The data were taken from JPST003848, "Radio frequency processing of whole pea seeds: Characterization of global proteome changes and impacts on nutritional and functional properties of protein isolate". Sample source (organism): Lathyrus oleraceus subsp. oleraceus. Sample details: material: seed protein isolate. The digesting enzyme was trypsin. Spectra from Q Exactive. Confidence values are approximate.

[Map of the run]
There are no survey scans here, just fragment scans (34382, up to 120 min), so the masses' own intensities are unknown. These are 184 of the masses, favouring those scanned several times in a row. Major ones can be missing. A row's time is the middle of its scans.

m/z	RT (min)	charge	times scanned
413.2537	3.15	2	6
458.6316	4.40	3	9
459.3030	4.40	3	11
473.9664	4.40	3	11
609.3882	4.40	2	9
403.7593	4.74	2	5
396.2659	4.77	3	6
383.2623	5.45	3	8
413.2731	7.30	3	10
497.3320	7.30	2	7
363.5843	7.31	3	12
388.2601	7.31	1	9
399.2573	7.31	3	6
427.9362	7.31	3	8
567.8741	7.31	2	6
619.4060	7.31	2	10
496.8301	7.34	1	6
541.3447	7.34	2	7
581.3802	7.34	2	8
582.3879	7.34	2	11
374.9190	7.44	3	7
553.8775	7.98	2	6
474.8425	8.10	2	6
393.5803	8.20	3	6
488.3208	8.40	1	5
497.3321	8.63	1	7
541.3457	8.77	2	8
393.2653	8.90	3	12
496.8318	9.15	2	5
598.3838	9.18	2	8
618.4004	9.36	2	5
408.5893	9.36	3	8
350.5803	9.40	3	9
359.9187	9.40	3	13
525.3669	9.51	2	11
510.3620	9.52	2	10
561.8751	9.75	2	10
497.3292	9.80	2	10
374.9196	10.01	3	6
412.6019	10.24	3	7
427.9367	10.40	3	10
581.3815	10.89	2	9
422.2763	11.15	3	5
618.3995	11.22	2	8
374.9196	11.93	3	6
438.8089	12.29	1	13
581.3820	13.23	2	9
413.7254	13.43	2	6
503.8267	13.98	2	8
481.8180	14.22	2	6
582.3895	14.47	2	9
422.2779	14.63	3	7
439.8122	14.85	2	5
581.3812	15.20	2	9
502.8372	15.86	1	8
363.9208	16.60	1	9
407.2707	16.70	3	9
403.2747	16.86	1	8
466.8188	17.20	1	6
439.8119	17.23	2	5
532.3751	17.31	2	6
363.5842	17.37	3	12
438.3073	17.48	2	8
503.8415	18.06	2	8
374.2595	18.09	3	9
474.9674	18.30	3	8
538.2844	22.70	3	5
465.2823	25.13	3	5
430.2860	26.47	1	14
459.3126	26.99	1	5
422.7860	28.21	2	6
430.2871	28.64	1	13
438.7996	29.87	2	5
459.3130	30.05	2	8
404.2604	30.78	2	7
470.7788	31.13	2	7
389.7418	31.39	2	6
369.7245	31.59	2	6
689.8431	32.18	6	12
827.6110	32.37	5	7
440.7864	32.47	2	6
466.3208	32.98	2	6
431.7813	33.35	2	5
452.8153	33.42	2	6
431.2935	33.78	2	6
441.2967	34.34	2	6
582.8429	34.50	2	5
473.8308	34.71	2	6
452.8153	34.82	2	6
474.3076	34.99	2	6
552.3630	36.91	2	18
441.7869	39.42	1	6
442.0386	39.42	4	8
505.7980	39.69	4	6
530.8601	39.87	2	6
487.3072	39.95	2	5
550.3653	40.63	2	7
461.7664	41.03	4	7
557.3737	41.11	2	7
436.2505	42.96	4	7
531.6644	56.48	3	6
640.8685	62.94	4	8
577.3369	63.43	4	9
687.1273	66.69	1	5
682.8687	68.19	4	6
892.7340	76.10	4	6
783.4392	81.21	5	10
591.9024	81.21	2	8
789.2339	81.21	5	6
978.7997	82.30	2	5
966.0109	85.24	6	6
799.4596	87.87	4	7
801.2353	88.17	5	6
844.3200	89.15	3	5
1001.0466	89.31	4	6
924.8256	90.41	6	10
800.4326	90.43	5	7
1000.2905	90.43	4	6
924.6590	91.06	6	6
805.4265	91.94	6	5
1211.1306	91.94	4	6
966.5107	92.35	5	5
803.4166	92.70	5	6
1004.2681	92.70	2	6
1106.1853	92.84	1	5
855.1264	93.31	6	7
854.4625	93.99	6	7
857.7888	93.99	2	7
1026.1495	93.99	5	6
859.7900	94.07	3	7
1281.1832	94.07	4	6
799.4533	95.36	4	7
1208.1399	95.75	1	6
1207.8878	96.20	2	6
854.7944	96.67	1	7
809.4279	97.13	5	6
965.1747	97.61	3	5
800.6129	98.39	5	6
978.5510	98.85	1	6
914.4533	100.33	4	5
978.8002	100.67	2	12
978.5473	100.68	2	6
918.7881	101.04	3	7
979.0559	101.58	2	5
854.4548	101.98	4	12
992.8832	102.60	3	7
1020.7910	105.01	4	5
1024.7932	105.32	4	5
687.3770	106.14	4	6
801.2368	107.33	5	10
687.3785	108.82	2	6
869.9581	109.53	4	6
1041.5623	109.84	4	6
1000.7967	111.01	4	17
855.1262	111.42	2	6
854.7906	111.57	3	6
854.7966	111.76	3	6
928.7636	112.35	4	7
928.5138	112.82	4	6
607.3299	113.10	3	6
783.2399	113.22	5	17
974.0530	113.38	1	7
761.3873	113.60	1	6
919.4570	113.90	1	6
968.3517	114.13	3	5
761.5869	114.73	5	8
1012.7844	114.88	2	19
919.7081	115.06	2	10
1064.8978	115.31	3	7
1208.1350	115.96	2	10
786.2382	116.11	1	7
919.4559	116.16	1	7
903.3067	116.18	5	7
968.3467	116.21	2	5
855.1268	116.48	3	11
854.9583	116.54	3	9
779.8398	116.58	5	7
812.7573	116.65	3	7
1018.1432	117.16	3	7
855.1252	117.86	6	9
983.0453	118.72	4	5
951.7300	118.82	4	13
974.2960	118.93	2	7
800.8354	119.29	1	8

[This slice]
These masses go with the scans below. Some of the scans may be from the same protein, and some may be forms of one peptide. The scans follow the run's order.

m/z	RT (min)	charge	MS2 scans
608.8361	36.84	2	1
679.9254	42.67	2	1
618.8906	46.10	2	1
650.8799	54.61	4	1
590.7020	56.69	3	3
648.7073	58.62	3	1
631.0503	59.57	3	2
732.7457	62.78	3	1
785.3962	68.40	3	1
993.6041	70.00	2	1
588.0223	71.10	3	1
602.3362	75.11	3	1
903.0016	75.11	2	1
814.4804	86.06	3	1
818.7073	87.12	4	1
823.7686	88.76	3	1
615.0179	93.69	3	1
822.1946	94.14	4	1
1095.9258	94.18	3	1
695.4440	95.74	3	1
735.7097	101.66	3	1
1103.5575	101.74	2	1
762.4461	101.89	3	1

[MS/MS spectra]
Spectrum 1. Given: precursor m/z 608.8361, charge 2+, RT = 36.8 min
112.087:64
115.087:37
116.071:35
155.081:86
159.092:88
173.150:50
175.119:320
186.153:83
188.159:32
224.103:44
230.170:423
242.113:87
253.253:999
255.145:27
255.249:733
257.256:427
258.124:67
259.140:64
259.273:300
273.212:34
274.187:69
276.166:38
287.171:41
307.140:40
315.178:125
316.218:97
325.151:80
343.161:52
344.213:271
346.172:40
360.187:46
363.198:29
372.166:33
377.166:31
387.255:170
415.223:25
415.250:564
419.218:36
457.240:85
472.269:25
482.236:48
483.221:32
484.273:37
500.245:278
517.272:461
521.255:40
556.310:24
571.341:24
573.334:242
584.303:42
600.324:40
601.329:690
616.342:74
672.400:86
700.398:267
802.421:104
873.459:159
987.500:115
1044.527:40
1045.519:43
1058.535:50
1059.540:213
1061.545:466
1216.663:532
Peptide call: [TMT6plex]-NAWVPGSTR
P(correct): 99%
Could also be: n/a
From: Lysine--tRNA ligase (KIW84_014071, A0A9D5GYN3)
Labelled peaks:
- 601.329: b3
- 415.250: b2
- 1216.663: prec
- 517.272: y5
- 230.170: whole tag
- 175.119: y1
- 500.245: y5-NH3
- 344.213: b1
- 700.398: b4
- 573.334: a3
- 387.255: a2
- 873.459: y8
- 802.421: y7
- 316.218: a1
- 159.092: Imm-W
- 242.113: int(PGS)
- 155.081: int(PG)
- 672.400: a4
- 616.342: y6
- 258.124: int(AW)
- 259.140: y5²⁺
- 112.087: Imm-R-NH3
- 343.161: int(PGST)
- 224.103: int(PGS-H2O)
- 584.303: b3-NH3
- 346.172: y3-NH3
- 600.324: prec-NH3²⁺
- 276.166: y2
- 363.198: y3

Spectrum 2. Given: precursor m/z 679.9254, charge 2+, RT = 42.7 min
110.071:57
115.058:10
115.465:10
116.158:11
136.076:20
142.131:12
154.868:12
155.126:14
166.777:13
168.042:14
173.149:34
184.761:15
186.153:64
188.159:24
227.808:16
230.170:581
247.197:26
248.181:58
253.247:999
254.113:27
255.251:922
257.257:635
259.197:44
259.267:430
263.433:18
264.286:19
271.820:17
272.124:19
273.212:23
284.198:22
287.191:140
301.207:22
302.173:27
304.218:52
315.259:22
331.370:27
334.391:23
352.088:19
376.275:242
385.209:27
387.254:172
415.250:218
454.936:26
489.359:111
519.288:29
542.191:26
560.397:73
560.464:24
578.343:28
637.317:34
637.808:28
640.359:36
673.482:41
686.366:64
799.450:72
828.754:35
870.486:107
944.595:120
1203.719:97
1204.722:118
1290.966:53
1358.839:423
Peptide call: [TMT6plex]-GQPSSLALK[TMT6plex]
P(correct): 99%
Could also be: n/a
From: Protein FATTY ACID EXPORT 3, chloroplastic (KIW84_033921, A0A9D4XY60)
Labelled peaks:
- 230.170: whole tag
- 1358.839: prec
- 376.275: y1
- 415.250: b2
- 387.254: a2
- 287.191: b1
- 944.595: y7
- 489.359: y2
- 870.486: b7
- 560.397: y3
- 799.450: b6
- 686.366: b5
- 259.197: a1
- 673.482: y4
- 254.113: int(PSS-H2O)
- 385.209: int(PSSL)
- 272.124: int(PSS)

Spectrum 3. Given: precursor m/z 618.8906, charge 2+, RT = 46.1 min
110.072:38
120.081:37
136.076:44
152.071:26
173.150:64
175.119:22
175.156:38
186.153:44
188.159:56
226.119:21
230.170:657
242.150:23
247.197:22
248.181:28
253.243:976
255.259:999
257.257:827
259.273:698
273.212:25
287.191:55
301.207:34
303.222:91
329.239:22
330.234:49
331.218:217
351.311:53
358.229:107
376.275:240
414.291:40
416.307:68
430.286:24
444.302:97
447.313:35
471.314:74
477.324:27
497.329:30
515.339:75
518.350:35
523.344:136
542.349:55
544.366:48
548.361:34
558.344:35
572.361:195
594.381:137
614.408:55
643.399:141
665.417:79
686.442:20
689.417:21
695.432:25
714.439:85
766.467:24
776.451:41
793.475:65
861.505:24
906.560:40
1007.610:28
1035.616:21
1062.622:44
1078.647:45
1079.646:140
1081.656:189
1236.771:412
Peptide call: [TMT6plex]-QIAFATK[TMT6plex]
P(correct): 90%
Could also be: n/a
From: Carbamoyl phosphate synthase arginine-specific large chain, chloroplastic (KIW84_057661, A0A9D5AP59)
Labelled peaks:
- 230.170: whole tag
- 1236.771: prec
- 376.275: y1
- 358.229: b1
- 471.314: b2
- 542.349: b3
- 330.234: a1
- 120.081: Imm-F
- 548.361: y3
- 477.324: y2
- 695.432: y4
- 766.467: y5
- 861.505: b6
- 689.417: b4

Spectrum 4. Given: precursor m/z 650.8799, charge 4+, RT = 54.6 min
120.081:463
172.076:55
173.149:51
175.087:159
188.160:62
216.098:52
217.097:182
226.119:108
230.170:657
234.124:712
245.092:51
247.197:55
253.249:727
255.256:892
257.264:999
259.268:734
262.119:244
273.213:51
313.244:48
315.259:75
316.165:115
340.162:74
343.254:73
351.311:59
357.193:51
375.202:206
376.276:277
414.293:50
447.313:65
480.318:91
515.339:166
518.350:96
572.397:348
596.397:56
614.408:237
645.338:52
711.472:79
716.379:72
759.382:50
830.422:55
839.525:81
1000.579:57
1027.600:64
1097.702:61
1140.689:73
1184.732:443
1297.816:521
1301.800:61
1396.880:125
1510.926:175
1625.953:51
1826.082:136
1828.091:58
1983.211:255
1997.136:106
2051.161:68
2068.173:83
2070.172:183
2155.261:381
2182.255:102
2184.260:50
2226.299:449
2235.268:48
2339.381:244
Peptide call: not identified

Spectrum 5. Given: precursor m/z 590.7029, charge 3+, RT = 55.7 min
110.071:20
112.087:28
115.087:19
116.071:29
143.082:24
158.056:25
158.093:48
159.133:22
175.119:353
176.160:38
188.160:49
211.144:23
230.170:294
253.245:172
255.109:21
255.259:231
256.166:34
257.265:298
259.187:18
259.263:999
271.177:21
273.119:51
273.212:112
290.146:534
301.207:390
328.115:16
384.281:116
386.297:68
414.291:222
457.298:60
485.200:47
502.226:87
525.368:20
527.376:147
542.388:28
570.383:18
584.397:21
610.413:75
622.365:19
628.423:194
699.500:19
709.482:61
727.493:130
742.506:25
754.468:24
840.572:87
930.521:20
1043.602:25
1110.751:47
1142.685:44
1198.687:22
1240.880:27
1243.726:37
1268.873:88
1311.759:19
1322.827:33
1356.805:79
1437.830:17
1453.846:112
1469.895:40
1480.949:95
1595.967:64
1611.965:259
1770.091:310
Peptide call: [TMT6plex]-AILEK[TMT6plex]EPGVVTR
P(correct): 45%
Could also be: anything else [55%]
From: PGG domain-containing protein (KIW84_076037, A0A9D4VWU7), if the peptide is right
Labelled peaks:
- 301.207: b1
- 175.119: y1
- 1770.091: prec
- 230.170: whole tag
- 414.291: b2
- 527.376: b3
- 273.212: a1
- 1356.805: y10
- 386.297: a2
- 1595.967: b11
- 158.093: y1-NH3
- 1469.895: y11
- 1243.726: y9
- 256.166: int(GVV)
- 112.087: Imm-R-NH3
- 622.365: y9²⁺

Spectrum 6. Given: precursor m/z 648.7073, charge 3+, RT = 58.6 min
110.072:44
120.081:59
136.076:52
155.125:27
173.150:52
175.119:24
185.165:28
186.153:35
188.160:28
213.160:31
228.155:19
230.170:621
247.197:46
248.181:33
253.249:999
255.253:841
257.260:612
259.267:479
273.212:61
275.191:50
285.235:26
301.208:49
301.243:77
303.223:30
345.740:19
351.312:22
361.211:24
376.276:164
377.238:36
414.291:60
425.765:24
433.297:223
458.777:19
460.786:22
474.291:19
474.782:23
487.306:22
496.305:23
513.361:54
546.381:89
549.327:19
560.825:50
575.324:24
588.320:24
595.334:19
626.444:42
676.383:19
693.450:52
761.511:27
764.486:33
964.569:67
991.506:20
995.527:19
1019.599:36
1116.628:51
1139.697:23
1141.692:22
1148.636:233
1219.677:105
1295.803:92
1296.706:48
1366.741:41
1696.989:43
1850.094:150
Peptide call: [TMT6plex]-MK[TMT6plex]ETAESYLGK[TMT6plex]
P(correct): 90%
Could also be: n/a
From: Heat shock 70 kDa protein, mitochondrial (KIW84_015644, A0A9D5H182)
Labelled peaks:
- 230.170: whole tag
- 1148.636: b6
- 433.297: y2
- 376.276: y1
- 546.381: y3
- 136.076: Imm-Y
- 1019.599: b5
- 361.211: b1
- 474.782: b4²⁺

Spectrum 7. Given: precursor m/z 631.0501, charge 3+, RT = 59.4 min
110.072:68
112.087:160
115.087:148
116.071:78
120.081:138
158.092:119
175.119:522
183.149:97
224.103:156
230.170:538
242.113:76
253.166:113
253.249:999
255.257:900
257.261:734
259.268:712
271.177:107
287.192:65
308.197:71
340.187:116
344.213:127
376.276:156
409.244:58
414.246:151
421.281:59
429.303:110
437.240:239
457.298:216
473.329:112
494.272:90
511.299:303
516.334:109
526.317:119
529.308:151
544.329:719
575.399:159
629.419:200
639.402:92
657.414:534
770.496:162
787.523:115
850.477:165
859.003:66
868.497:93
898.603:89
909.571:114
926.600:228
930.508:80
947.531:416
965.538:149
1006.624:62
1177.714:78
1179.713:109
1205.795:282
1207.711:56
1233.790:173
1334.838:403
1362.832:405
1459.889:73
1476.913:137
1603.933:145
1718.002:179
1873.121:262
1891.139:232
Peptide call: no reliable match

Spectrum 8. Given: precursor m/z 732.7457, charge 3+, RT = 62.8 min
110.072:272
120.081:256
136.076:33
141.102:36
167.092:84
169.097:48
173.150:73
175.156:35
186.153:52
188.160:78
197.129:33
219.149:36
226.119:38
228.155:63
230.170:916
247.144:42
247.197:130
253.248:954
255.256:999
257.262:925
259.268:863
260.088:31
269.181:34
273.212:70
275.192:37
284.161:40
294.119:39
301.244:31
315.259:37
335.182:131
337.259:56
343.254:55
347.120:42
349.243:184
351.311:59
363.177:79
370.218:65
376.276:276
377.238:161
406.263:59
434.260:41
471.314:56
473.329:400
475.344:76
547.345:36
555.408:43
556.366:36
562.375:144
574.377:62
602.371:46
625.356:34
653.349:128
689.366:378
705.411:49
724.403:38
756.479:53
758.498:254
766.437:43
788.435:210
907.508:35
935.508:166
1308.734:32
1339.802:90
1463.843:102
Peptide call: not identified

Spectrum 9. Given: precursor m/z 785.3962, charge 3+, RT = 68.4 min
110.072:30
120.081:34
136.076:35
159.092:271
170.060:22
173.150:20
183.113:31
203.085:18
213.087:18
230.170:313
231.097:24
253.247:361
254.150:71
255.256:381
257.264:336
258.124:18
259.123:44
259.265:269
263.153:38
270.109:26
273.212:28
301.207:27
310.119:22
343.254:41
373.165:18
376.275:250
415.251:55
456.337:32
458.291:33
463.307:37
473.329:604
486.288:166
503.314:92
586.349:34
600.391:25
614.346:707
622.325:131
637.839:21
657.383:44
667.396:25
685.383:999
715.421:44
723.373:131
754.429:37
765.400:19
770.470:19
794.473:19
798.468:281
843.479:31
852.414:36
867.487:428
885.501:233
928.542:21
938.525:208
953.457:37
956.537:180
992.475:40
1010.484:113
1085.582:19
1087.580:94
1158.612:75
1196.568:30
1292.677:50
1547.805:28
Peptide call: [+229.1629]-AGGAQAISAMAWGTETC[+45.9877]PK[+229.1629]
P(correct): 90%
Could also be: n/a
From: Histidinol dehydrogenase, chloroplastic (KIW84_014580, A0A9D5BNL5)
Labelled peaks:
- 685.383: b6
- 614.346: b5
- 473.329: y2
- 867.487: b8-H2O
- 230.170: whole tag
- 798.468: b7
- 159.092: Imm-W
- 376.275: y1
- 885.501: b8
- 938.525: b9-H2O
- 956.537: b9
- 486.288: b4
- 622.325: y3
- 723.373: y4
- 1010.484: y7
- 1087.580: b10
- 1158.612: b11
- 415.251: b3
- 657.383: a6
- 992.475: y7-H2O
- 953.457: y6
- 852.414: y5
- 586.349: a5
- 458.291: a4
- 1196.568: y8
- 273.212: a1
- 301.207: b1
- 231.097: int(TE)
- 928.542: a9
- 770.470: a7
- 213.087: int(TE-H2O)
- 258.124: int(AW)
- 203.085: int(AM)

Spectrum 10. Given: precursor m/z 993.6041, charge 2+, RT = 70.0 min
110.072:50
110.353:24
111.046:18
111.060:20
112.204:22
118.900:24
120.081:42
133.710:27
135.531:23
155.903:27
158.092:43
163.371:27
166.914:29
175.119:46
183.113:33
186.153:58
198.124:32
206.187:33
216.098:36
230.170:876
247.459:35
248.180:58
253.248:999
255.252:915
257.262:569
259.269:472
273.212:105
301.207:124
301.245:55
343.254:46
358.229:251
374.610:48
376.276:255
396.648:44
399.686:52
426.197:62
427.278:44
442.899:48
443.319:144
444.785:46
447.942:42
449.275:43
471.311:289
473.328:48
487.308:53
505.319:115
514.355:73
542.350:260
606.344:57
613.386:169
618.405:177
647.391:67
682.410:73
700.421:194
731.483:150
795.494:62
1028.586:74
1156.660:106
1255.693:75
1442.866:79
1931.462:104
Peptide call: [TMT6plex]-AGLAASLTNQVLIEK[TMT6plex]
P(correct): 99%
Could also be: n/a
From: Carbamoyl phosphate synthase arginine-specific large chain, chloroplastic (KIW84_057661, A0A9D5AP59)
Labelled peaks:
- 230.170: whole tag
- 471.311: b3
- 542.350: b4
- 376.276: y1
- 358.229: b2
- 700.421: b6
- 618.405: y3
- 613.386: b5
- 731.483: y4
- 443.319: a3
- 301.207: b1
- 505.319: y2
- 1156.660: b10
- 273.212: a1
- 1028.586: b9
- 514.355: a4
- 682.410: b6-H2O
- 795.494: b7-H2O
- 487.308: y2-H2O

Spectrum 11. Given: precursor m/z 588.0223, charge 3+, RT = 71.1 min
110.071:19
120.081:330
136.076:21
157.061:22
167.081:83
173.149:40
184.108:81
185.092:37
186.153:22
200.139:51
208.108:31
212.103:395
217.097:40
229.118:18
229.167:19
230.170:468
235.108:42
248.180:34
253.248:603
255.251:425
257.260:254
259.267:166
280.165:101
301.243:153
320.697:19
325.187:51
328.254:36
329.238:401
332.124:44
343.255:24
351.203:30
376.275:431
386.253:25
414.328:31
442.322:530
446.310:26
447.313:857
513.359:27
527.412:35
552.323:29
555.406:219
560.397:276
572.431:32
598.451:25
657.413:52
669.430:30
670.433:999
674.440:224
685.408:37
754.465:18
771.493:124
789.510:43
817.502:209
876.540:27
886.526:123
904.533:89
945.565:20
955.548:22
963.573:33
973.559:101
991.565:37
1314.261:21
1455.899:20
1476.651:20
Peptide call: [TMT6plex]-VLIDFSSPNIAK[TMT6plex]
P(correct): 99%
Could also be: n/a
From: arginine--tRNA ligase (KIW84_030766, A0A9D5AWN3)
Labelled peaks:
- 670.433: b4
- 447.313: y2
- 442.322: b2
- 230.170: whole tag
- 376.275: y1
- 329.238: b1
- 212.103: int(PN)
- 120.081: Imm-F
- 560.397: y3
- 674.440: y4
- 555.406: b3
- 817.502: b5
- 301.243: a1
- 771.493: y5
- 886.526: b6-H2O
- 973.559: b7-H2O
- 904.533: b6
- 167.081: int(SP-H2O)
- 184.108: int(PN-CO)
- 657.413: y4-NH3
- 325.187: int(PNI)
- 789.510: a5
- 235.108: int(FS)
- 217.097: int(FS-H2O)
- 991.565: b7
- 185.092: int(SP)
- 527.412: a3
- 963.573: a7
- 414.328: a2
- 876.540: a6
- 386.253: y5²⁺
- 229.118: int(ID)
- 754.465: y5-NH3

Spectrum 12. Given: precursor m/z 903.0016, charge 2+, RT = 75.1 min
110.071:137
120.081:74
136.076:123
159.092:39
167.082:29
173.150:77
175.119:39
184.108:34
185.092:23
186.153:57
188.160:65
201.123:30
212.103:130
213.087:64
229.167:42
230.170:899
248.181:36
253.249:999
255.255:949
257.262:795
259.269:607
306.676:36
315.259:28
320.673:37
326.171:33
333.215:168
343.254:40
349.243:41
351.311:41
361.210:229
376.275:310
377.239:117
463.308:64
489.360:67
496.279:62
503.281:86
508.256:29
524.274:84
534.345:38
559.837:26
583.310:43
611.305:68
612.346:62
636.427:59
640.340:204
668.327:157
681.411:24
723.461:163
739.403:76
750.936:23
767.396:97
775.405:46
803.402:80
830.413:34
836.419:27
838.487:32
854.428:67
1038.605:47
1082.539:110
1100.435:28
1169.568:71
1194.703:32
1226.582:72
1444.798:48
Peptide call: [TMT6plex]-MYSGVSLDSFLK[TMT6plex]
P(correct): 99%
Could also be: n/a
From: Histidinol dehydrogenase, chloroplastic (KIW84_014580, A0A9D5BNL5)
Labelled peaks:
- 230.170: whole tag
- 376.275: y1
- 361.210: b1
- 333.215: a1
- 723.461: y4
- 668.327: b4
- 136.076: Imm-Y
- 1082.539: b8
- 767.396: b5
- 524.274: b2
- 739.403: a5
- 120.081: Imm-F
- 1169.568: b9
- 611.305: b3
- 854.428: b6
- 489.360: y2
- 496.279: a2
- 636.427: y3
- 1444.798: y11
- 1038.605: y7
- 583.310: a3
- 838.487: y5
- 1194.703: y9
- 836.419: b6-H2O

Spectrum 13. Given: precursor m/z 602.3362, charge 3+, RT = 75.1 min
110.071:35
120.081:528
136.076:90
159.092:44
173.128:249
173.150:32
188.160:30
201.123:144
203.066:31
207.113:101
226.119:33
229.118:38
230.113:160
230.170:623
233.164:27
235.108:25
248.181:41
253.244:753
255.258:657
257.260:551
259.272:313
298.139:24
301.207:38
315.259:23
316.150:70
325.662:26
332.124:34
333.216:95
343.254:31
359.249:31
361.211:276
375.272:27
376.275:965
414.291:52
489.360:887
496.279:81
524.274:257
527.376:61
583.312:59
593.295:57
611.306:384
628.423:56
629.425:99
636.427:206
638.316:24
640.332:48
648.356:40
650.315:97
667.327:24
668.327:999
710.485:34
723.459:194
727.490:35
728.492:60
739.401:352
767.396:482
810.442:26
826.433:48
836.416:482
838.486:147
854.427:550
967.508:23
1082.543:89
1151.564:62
Same neutral mass as scan 12, at another charge and at about the same time. Recurring here: scan 12's b5, b6, b8, y1, y2, y3, y4 and y5.
Peptide call: [TMT6plex]-MYSGVSLDSFLK[TMT6plex]
P(correct): 99%
Could also be: n/a
From: Histidinol dehydrogenase, chloroplastic (KIW84_014580, A0A9D5BNL5)
Labelled peaks:
- 668.327: b4
- 376.275: y1
- 489.360: y2
- 230.170: whole tag
- 854.427: b6
- 120.081: Imm-F
- 767.396: b5
- 836.416: b6-H2O
- 611.306: b3
- 739.401: a5
- 361.211: b1
- 524.274: b2
- 173.128: int(SL-CO)
- 636.427: y3
- 723.459: y4
- 838.486: y5
- 201.123: int(SL)
- 207.113: int(SF-CO)
- 650.315: b4-H2O
- 333.216: a1
- 136.076: Imm-Y
- 1082.543: b8
- 496.279: a2
- 316.150: int(SLD)
- 1151.564: b9-H2O
- 583.312: a3
- 593.295: b3-H2O
- 826.433: a6
- 640.332: a4
- 229.118: int(LD)
- 359.249: y1-NH3
- 203.066: int(DS)
- 235.108: int(SF)
- 298.139: int(SLD-H2O)
- 967.508: b7

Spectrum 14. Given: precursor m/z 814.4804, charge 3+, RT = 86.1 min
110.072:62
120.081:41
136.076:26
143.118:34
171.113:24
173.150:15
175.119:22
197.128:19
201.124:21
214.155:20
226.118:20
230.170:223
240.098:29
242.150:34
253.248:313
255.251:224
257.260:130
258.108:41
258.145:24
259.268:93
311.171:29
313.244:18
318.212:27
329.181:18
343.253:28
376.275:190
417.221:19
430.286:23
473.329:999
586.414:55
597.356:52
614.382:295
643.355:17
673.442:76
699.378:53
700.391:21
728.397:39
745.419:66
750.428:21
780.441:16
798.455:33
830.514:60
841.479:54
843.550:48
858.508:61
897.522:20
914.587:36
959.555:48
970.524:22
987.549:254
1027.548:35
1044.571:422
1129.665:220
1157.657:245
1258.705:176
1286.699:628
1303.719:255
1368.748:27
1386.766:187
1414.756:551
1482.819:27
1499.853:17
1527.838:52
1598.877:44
Peptide call: [TMT6plex]-RIDMIEGLEQIAGLSIPK[TMT6plex]
P(correct): 99%
Could also be: n/a
From: Lysine--tRNA ligase (KIW84_014071, A0A9D5GYN3)
Labelled peaks:
- 473.329: y2
- 1286.699: b9
- 1414.756: b10
- 1044.571: b7
- 614.382: b3
- 987.549: b6
- 1157.657: b8
- 230.170: whole tag
- 1129.665: a8
- 376.275: y1
- 1386.766: a10
- 1258.705: a9
- 673.442: y4
- 745.419: b4
- 858.508: b5
- 830.514: a5
- 586.414: y3
- 841.479: b5-NH3
- 597.356: b3-NH3
- 1527.838: b11
- 959.555: a6
- 843.550: y6
- 1598.877: b12
- 258.108: int(EQ)
- 728.397: b4-NH3
- 914.587: y7
- 1027.548: b7-NH3
- 143.118: int(GL-CO)
- 242.150: int(QI)
- 240.098: int(EQ-H2O)
- 171.113: int(GL)
- 258.145: int(GLS)
- 970.524: b6-NH3
- 201.124: int(LS)
- 214.155: int(QI-CO)
- 329.181: int(AGLS)
- 1499.853: a11

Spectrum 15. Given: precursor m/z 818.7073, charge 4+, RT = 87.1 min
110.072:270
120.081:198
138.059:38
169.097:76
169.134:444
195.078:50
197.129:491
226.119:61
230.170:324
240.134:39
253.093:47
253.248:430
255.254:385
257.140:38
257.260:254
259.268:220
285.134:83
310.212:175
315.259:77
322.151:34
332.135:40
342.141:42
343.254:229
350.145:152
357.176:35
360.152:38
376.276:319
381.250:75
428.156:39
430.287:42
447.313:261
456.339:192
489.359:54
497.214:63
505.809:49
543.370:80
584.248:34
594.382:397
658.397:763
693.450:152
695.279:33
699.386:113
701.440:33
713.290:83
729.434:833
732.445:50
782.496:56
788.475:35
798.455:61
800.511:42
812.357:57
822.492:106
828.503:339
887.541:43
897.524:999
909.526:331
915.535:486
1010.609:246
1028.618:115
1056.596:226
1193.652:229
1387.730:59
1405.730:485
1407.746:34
Peptide call: [TMT6plex]-LISDAVSIPVIASSGAGVPDHFSEVFAK[TMT6plex]
P(correct): 99%
Could also be: n/a
From: Imidazole glycerol phosphate synthase hisHF (KIW84_054929, A0A9D4WXC4)
Labelled peaks:
- 897.524: b7-H2O
- 729.434: b5
- 658.397: b4
- 197.129: int(PV)
- 915.535: b7
- 1405.730: y10
- 169.134: int(PV-CO)
- 594.382: y3
- 828.503: b6
- 909.526: y6
- 230.170: whole tag
- 376.276: y1
- 110.072: Imm-H
- 447.313: y2
- 1010.609: b8-H2O
- 343.254: b1
- 1193.652: y8
- 1056.596: y7
- 120.081: Imm-F
- 456.339: b2
- 310.212: int(IPV)
- 350.145: int(PDH)
- 693.450: y4
- 1028.618: b8
- 822.492: y5
- 285.134: int(HF)
- 713.290: int(PDHFSE)
- 543.370: b3
- 315.259: a1
- 381.250: int(PVIA)
- 497.214: int(PDHF)
- 1387.730: y10-H2O
- 253.093: int(DH)
- 887.541: a7
- 800.511: a6
- 430.287: y2-NH3
- 257.140: int(HF-CO)
- 584.248: int(PDHFS)
- 701.440: a5

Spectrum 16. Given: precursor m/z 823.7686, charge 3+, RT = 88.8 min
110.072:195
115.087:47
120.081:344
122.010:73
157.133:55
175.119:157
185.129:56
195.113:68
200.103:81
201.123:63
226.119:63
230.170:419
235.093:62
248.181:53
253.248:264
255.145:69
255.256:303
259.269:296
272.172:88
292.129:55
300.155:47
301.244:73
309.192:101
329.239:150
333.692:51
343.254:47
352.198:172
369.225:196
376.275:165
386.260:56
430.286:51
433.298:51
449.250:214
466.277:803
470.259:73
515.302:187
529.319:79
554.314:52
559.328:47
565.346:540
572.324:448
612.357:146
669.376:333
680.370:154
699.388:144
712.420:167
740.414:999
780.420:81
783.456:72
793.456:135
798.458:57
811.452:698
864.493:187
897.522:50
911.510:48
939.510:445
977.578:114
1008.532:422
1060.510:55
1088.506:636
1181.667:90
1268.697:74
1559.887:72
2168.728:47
Peptide call: [+229.1629]-VGEGPAAQC[+45.9877]ISGFIALDVPPPR
P(correct): 90%
Could also be: n/a
From: Aspartic proteinase (KIW84_040157, A0A9D4X9E6)
Labelled peaks:
- 740.414: b6
- 466.277: y4
- 811.452: b7
- 1088.506: b9
- 565.346: y5
- 572.324: b4
- 939.510: b8
- 230.170: whole tag
- 120.081: Imm-F
- 669.376: b5
- 449.250: y4-NH3
- 369.225: y3
- 515.302: b3
- 864.493: y8
- 352.198: y3-NH3
- 712.420: a6
- 175.119: y1
- 680.370: y6
- 329.239: b1
- 793.456: y7
- 977.578: y9
- 1181.667: y11
- 272.172: y2
- 200.103: int(AQ)
- 1268.697: y12
- 301.244: a1
- 783.456: a7
- 255.145: y2-NH3
- 195.113: int(PP)
- 201.123: int(IS)
- 226.119: int(GPA)
- 386.260: b2
- 185.129: int(IA)
- 1060.510: a9
- 292.129: int(SGF)
- 157.133: int(IA-CO)
- 554.314: b4-H2O
- 911.510: a8
- 300.155: int(ALD)

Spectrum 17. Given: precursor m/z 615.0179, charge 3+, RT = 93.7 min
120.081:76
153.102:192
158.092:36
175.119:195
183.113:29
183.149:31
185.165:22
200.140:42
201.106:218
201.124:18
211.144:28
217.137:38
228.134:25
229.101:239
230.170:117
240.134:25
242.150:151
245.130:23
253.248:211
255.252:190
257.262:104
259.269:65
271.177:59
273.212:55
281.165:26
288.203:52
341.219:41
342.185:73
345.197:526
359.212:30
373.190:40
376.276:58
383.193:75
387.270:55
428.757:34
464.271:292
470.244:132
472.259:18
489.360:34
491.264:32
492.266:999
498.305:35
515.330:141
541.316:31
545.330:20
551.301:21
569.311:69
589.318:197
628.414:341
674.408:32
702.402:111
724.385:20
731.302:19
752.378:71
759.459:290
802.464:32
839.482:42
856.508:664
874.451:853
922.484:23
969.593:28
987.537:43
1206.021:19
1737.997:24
Peptide call: [TMT6plex]-DFPLGDLPMLQVLR
P(correct): 99%
Could also be: n/a
From: Imidazole glycerol phosphate synthase hisHF (KIW84_054929, A0A9D4WXC4)
Labelled peaks:
- 492.266: b2
- 874.451: b6
- 856.508: y7
- 345.197: b1
- 628.414: y5
- 464.271: a2
- 759.459: y6
- 229.101: int(PM)
- 201.106: int(PM-CO)
- 589.318: b3
- 175.119: y1
- 242.150: int(LQ)
- 515.330: y4
- 470.244: int(PMLQ)
- 230.170: whole tag
- 702.402: b4
- 120.081: Imm-F
- 383.193: int(PLGD)
- 342.185: int(LPM)
- 569.311: int(PMLQV)
- 271.177: y2-NH3
- 387.270: y3
- 288.203: y2
- 987.537: b7
- 839.482: y7-NH3
- 200.140: int(QV-CO)
- 341.219: int(LQV)
- 373.190: int(MLQ)
- 158.092: y1-NH3
- 498.305: y4-NH3
- 428.757: y7²⁺
- 674.408: a4
- 183.149: int(PL-CO)
- 969.593: y8
- 211.144: int(PL)
- 228.134: int(QV)
- 245.130: int(FP)
- 472.259: int(MLQV)

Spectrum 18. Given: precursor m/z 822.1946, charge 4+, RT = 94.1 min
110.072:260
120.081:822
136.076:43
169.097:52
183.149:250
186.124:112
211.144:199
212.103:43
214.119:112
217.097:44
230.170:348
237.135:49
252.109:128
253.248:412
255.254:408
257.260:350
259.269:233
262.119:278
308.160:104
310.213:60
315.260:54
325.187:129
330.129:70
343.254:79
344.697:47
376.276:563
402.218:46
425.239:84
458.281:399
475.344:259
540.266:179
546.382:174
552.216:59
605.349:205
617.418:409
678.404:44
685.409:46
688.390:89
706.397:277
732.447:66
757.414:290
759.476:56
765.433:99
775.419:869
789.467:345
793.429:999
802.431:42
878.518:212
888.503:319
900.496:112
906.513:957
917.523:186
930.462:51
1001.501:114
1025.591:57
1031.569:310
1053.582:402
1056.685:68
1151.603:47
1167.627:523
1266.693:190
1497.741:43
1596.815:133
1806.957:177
Peptide call: [TMT6plex]-IDFTSIFNVVNPIVDDVHNQGDAAVK[TMT6plex]
P(correct): 99%
Could also be: n/a
From: Histidinol dehydrogenase, chloroplastic (KIW84_014580, A0A9D5BNL5)
Labelled peaks:
- 793.429: b5
- 906.513: b6
- 775.419: b5-H2O
- 120.081: Imm-F
- 376.276: y1
- 1167.627: b8
- 617.418: y4
- 1053.582: b7
- 458.281: b2
- 230.170: whole tag
- 789.467: y6
- 888.503: b6-H2O
- 1031.569: y8
- 262.119: int(FN)
- 706.397: b4
- 110.072: Imm-H
- 475.344: y2
- 183.149: int(PI-CO)
- 878.518: a6
- 605.349: b3
- 211.144: int(PI)
- 1266.693: b9
- 917.523: y7
- 540.266: int(PIVDD)
- 1806.957: y15
- 546.382: y3
- 1596.815: y13
- 325.187: int(NPI)
- 252.109: int(HN)
- 214.119: int(NV)
- 186.124: int(NV-CO)
- 900.496: y7-NH3
- 765.433: a5
- 688.390: b4-H2O
- 425.239: int(PIVD)
- 343.254: b1
- 330.129: int(VDD)
- 732.447: y5
- 310.213: int(PIV)
- 1025.591: a7
- 315.260: a1
- 237.135: int(VH)
- 1151.603: y9-NH3
- 678.404: a4
- 1497.741: y12
- 212.103: int(NP)

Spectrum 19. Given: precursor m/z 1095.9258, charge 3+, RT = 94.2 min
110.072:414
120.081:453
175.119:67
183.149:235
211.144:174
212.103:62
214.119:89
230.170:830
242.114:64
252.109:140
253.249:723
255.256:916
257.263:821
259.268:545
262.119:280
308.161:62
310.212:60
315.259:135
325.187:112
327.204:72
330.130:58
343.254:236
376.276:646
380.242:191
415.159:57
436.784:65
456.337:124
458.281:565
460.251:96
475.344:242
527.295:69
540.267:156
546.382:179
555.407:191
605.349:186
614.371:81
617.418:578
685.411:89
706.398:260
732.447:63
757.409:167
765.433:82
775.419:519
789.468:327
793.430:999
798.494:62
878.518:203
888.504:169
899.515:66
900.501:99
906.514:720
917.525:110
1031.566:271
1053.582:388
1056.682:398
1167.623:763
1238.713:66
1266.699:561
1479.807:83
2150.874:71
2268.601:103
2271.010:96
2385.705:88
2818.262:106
The same neutral mass as scan 18, at another charge and at about the same time. Recurring here: that scan's y1, y2, y3, y4, y5, y6, y7 and y8.
Peptide call: [TMT6plex]-IDFTSIFNVVNPIVDDVHNQGDAAVK[TMT6plex]
P(correct): 99%
Could also be: n/a
From: Histidinol dehydrogenase, chloroplastic (KIW84_014580, A0A9D5BNL5)
Labelled peaks:
- 793.430: b5
- 230.170: whole tag
- 1167.623: b8
- 906.514: b6
- 376.276: y1
- 617.418: y4
- 458.281: b2
- 1266.699: b9
- 775.419: b5-H2O
- 120.081: Imm-F
- 110.072: Imm-H
- 1053.582: b7
- 789.468: y6
- 262.119: int(FN)
- 1031.566: y8
- 706.398: b4
- 475.344: y2
- 343.254: b1
- 183.149: int(PI-CO)
- 878.518: a6
- 605.349: b3
- 546.382: y3
- 211.144: int(PI)
- 888.504: b6-H2O
- 540.267: int(PIVDD)
- 252.109: int(HN)
- 315.259: a1
- 325.187: int(NPI)
- 917.525: y7
- 900.501: y7-NH3
- 214.119: int(NV)
- 1479.807: b11
- 765.433: a5
- 899.515: y7-H2O
- 732.447: y5
- 212.103: int(NP)
- 310.212: int(PIV)
- 330.130: int(VDD)
- 415.159: int(NQGD)

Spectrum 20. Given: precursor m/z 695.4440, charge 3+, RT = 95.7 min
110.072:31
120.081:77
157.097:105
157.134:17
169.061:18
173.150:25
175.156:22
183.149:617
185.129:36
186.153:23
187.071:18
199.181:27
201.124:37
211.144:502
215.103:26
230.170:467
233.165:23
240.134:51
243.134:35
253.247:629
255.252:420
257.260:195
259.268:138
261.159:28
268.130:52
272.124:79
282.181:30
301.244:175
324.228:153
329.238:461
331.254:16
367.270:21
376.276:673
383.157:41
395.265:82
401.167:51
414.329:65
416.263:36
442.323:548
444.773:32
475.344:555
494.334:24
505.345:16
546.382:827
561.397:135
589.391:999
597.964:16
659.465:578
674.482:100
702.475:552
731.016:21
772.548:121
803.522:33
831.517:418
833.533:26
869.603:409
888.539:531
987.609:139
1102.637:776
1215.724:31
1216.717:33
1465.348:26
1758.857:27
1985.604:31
Peptide call: [TMT6plex]-VIFIEGVDIPIIAVK[TMT6plex]
P(correct): 99%
Could also be: n/a
From: arginine--tRNA ligase (KIW84_030766, A0A9D5AWN3)
Labelled peaks:
- 589.391: b3
- 546.382: y3
- 1102.637: b8
- 376.276: y1
- 183.149: int(IP-CO)
- 659.465: y4
- 475.344: y2
- 702.475: b4
- 442.323: b2
- 888.539: b6
- 211.144: int(IP)
- 230.170: whole tag
- 329.238: b1
- 831.517: b5
- 869.603: y6
- 301.244: a1
- 324.228: int(IPI)
- 987.609: b7
- 561.397: a3
- 772.548: y5
- 157.097: int(GV)
- 674.482: a4
- 395.265: int(PIIA)
- 272.124: int(GVD)
- 120.081: Imm-F
- 414.329: a2
- 401.167: int(EGVD)
- 185.129: int(IA)
- 243.134: int(IE)
- 803.522: a5
- 1216.717: b9 isotope
- 1215.724: b9
- 261.159: int(IF)
- 215.103: int(VD)
- 494.334: int(PIIAV)
- 233.165: int(IF-CO)
- 169.061: int(EG-H2O)
- 187.071: int(EG)
- 157.134: int(IA-CO)

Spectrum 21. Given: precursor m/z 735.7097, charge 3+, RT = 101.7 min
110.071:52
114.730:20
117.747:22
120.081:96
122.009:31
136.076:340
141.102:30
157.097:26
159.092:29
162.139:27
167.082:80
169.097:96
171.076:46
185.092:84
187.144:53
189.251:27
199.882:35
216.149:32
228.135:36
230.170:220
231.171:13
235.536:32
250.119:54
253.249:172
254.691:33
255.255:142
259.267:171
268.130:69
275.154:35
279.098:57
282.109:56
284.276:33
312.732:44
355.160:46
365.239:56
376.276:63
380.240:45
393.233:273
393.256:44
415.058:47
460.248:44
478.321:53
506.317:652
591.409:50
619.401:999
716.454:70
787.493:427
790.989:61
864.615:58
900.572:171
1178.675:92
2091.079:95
Peptide call: [+229.1629]-YLLPALYDPSTSSC[+45.9877]STLV
P(correct): 90%
Could also be: n/a
From: Protein PHOSPHATE-INDUCED 1 (KIW84_054036, A0A9D4WUB6)
Labelled peaks:
- 619.401: b3
- 506.317: b2
- 787.493: b5
- 136.076: Imm-Y
- 393.233: b1
- 230.170: whole tag
- 900.572: b6
- 169.097: int(PA)
- 1178.675: b8
- 185.092: int(PS)
- 167.082: int(PS-H2O)
- 716.454: b4
- 279.098: int(YD)
- 365.239: a1
- 478.321: a2
- 591.409: a3
- 141.102: int(PA-CO)
- 157.097: int(PS-CO)
- 231.171: y2

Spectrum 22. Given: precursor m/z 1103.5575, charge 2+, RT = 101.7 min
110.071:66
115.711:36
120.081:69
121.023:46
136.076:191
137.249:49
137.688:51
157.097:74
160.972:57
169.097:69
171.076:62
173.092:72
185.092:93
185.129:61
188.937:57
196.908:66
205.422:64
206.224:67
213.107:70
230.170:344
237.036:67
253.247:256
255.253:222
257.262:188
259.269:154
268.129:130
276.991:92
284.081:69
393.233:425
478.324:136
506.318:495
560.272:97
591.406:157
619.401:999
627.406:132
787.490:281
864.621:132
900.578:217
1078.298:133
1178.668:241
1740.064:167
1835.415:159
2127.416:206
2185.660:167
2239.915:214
Peptide call: [+229.1629]-YLLPALYDPSTSSC[+45.9877]STLV isolated at M+1
P(correct): 85%
Could also be: anything else [15%]
From: Protein PHOSPHATE-INDUCED 1 (KIW84_054036, A0A9D4WUB6)
Labelled peaks:
- 619.401: b3
- 506.318: b2
- 393.233: b1
- 230.170: whole tag
- 787.490: b5
- 1178.668: b8
- 900.578: b6
- 136.076: Imm-Y
- 591.406: a3
- 478.324: a2
- 560.272: int(PALYD)
- 185.092: int(PS)
- 157.097: int(PS-CO)
- 169.097: int(PA)
- 237.036: int(SC[+45.9877])
- 185.129: int(AL)

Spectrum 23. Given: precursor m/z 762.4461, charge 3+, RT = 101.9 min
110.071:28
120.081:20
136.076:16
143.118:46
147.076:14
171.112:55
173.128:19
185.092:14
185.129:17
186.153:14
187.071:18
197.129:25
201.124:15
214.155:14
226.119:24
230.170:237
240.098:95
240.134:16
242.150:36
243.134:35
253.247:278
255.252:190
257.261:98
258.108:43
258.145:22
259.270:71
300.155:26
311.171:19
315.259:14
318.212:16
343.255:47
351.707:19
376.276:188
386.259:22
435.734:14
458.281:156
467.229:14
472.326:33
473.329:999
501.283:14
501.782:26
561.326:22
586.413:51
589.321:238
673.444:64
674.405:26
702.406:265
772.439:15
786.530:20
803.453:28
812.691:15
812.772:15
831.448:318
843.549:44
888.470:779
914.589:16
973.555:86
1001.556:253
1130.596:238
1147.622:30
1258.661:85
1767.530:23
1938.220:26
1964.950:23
Against scan 14, this peptide measures about 156.10 Da lighter. The peaks in common include that scan's y1, y2, y3, y4, y6 and y7. Shifted by that mass: that scan's b3 to 458.281 (b2 here), b4 to 589.321 (b3 here), b5 to 702.406 (b4 here), b6 to 831.448 (b5 here), b7 to 888.470 (b6 here).
Peptide call: [TMT6plex]-IDMIEGLEQIAGLSIPK[TMT6plex]
P(correct): 99%
Could also be: n/a
From: Lysine--tRNA ligase (KIW84_014071, A0A9D5GYN3)
Labelled peaks:
- 473.329: y2
- 888.470: b6
- 831.448: b5
- 702.406: b4
- 1001.556: b7
- 589.321: b3
- 1130.596: b8
- 230.170: whole tag
- 376.276: y1
- 458.281: b2
- 240.098: int(EQ-H2O)
- 973.555: a7
- 1258.661: b9
- 673.444: y4
- 171.112: int(GL)
- 586.413: y3
- 343.255: b1
- 143.118: int(GL-CO)
- 843.549: y6
- 258.108: int(EQ)
- 242.150: int(QI)
- 243.134: int(IE)
- 803.453: a5
- 300.155: int(IEG)
- 561.326: a3
- 258.145: int(GLS)
- 786.530: y5
- 173.128: int(LS-CO)
- 187.071: int(EG)
- 185.129: int(IA)
- 914.589: y7
- 240.134: int(GLS-H2O)
- 201.124: int(LS)
- 315.259: a1
- 214.155: int(QI-CO)

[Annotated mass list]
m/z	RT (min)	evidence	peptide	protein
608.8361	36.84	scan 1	[TMT6plex]-NAWVPGSTR	Lysine--tRNA ligase (A0A9D5GYN3)
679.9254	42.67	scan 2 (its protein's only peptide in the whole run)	[TMT6plex]-GQPSSLALK[TMT6plex]	Protein FATTY ACID EXPORT 3, chloroplastic (A0A9D4XY60) (rests on one peptide)
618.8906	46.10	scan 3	[TMT6plex]-QIAFATK[TMT6plex]	Carbamoyl phosphate synthase arginine-specific large chain, chloroplastic (A0A9D5AP59)
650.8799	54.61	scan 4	not assigned	-
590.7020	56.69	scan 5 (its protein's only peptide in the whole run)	[TMT6plex]-AILEK[TMT6plex]EPGVVTR (only a guess)	PGG domain-containing protein (A0A9D4VWU7), if the peptide is right (rests on one peptide)
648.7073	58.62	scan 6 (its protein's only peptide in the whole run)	[TMT6plex]-MK[TMT6plex]ETAESYLGK[TMT6plex]	Heat shock 70 kDa protein, mitochondrial (A0A9D5H182) (rests on one peptide)
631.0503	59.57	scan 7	not assigned	-
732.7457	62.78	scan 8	not assigned	-
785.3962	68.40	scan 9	[+229.1629]-AGGAQAISAMAWGTETC[+45.9877]PK[+229.1629]	Histidinol dehydrogenase, chloroplastic (A0A9D5BNL5)
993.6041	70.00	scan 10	[TMT6plex]-AGLAASLTNQVLIEK[TMT6plex]	Carbamoyl phosphate synthase arginine-specific large chain, chloroplastic (A0A9D5AP59)
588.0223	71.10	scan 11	[TMT6plex]-VLIDFSSPNIAK[TMT6plex]	arginine--tRNA ligase (A0A9D5AWN3)
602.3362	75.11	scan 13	[TMT6plex]-MYSGVSLDSFLK[TMT6plex]	Histidinol dehydrogenase, chloroplastic (A0A9D5BNL5)
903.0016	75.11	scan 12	[TMT6plex]-MYSGVSLDSFLK[TMT6plex]	Histidinol dehydrogenase, chloroplastic (A0A9D5BNL5)
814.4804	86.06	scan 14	[TMT6plex]-RIDMIEGLEQIAGLSIPK[TMT6plex]	Lysine--tRNA ligase (A0A9D5GYN3)
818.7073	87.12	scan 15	[TMT6plex]-LISDAVSIPVIASSGAGVPDHFSEVFAK[TMT6plex]	Imidazole glycerol phosphate synthase hisHF (A0A9D4WXC4)
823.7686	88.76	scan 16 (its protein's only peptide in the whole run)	[+229.1629]-VGEGPAAQC[+45.9877]ISGFIALDVPPPR	Aspartic proteinase (A0A9D4X9E6) (rests on one peptide)
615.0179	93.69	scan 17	[TMT6plex]-DFPLGDLPMLQVLR	Imidazole glycerol phosphate synthase hisHF (A0A9D4WXC4)
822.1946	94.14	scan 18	[TMT6plex]-IDFTSIFNVVNPIVDDVHNQGDAAVK[TMT6plex]	Histidinol dehydrogenase, chloroplastic (A0A9D5BNL5)
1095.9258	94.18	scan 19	[TMT6plex]-IDFTSIFNVVNPIVDDVHNQGDAAVK[TMT6plex]	Histidinol dehydrogenase, chloroplastic (A0A9D5BNL5)
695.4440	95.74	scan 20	[TMT6plex]-VIFIEGVDIPIIAVK[TMT6plex]	arginine--tRNA ligase (A0A9D5AWN3)
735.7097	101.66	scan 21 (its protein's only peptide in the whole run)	[+229.1629]-YLLPALYDPSTSSC[+45.9877]STLV	Protein PHOSPHATE-INDUCED 1 (A0A9D4WUB6) (rests on one peptide)
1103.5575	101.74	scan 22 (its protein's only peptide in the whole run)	[+229.1629]-YLLPALYDPSTSSC[+45.9877]STLV isolated at M+1	Protein PHOSPHATE-INDUCED 1 (A0A9D4WUB6) (rests on one peptide)
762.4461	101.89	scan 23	[TMT6plex]-IDMIEGLEQIAGLSIPK[TMT6plex]	Lysine--tRNA ligase (A0A9D5GYN3)

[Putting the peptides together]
- Scans 1, 14 and 23: 3 peptides of Lysine--tRNA ligase (KIW84_014071, A0A9D5GYN3). These scans cover residues 224-232 and 413-430 of its 595 residues.
- Scans 3 and 10: 2 peptides of Carbamoyl phosphate synthase arginine-specific large chain, chloroplastic (KIW84_057661, A0A9D5AP59). These scans cover residues 272-286 and 578-584 of its 1169 residues.
- Scans 9, 12, 13, 18 and 19: 3 peptides of Histidinol dehydrogenase, chloroplastic (KIW84_014580, A0A9D5BNL5). These scans cover residues 69-94, 228-246 and 422-433 of its 482 residues.
- Scans 11 and 20: 2 peptides of arginine--tRNA ligase (KIW84_030766, A0A9D5AWN3). These scans cover residues 134-145 and 305-319 of its 595 residues.
- Scans 15 and 17: 2 peptides of Imidazole glycerol phosphate synthase hisHF (KIW84_054929, A0A9D4WXC4). These scans cover residues 336-349 and 518-545 of its 580 residues.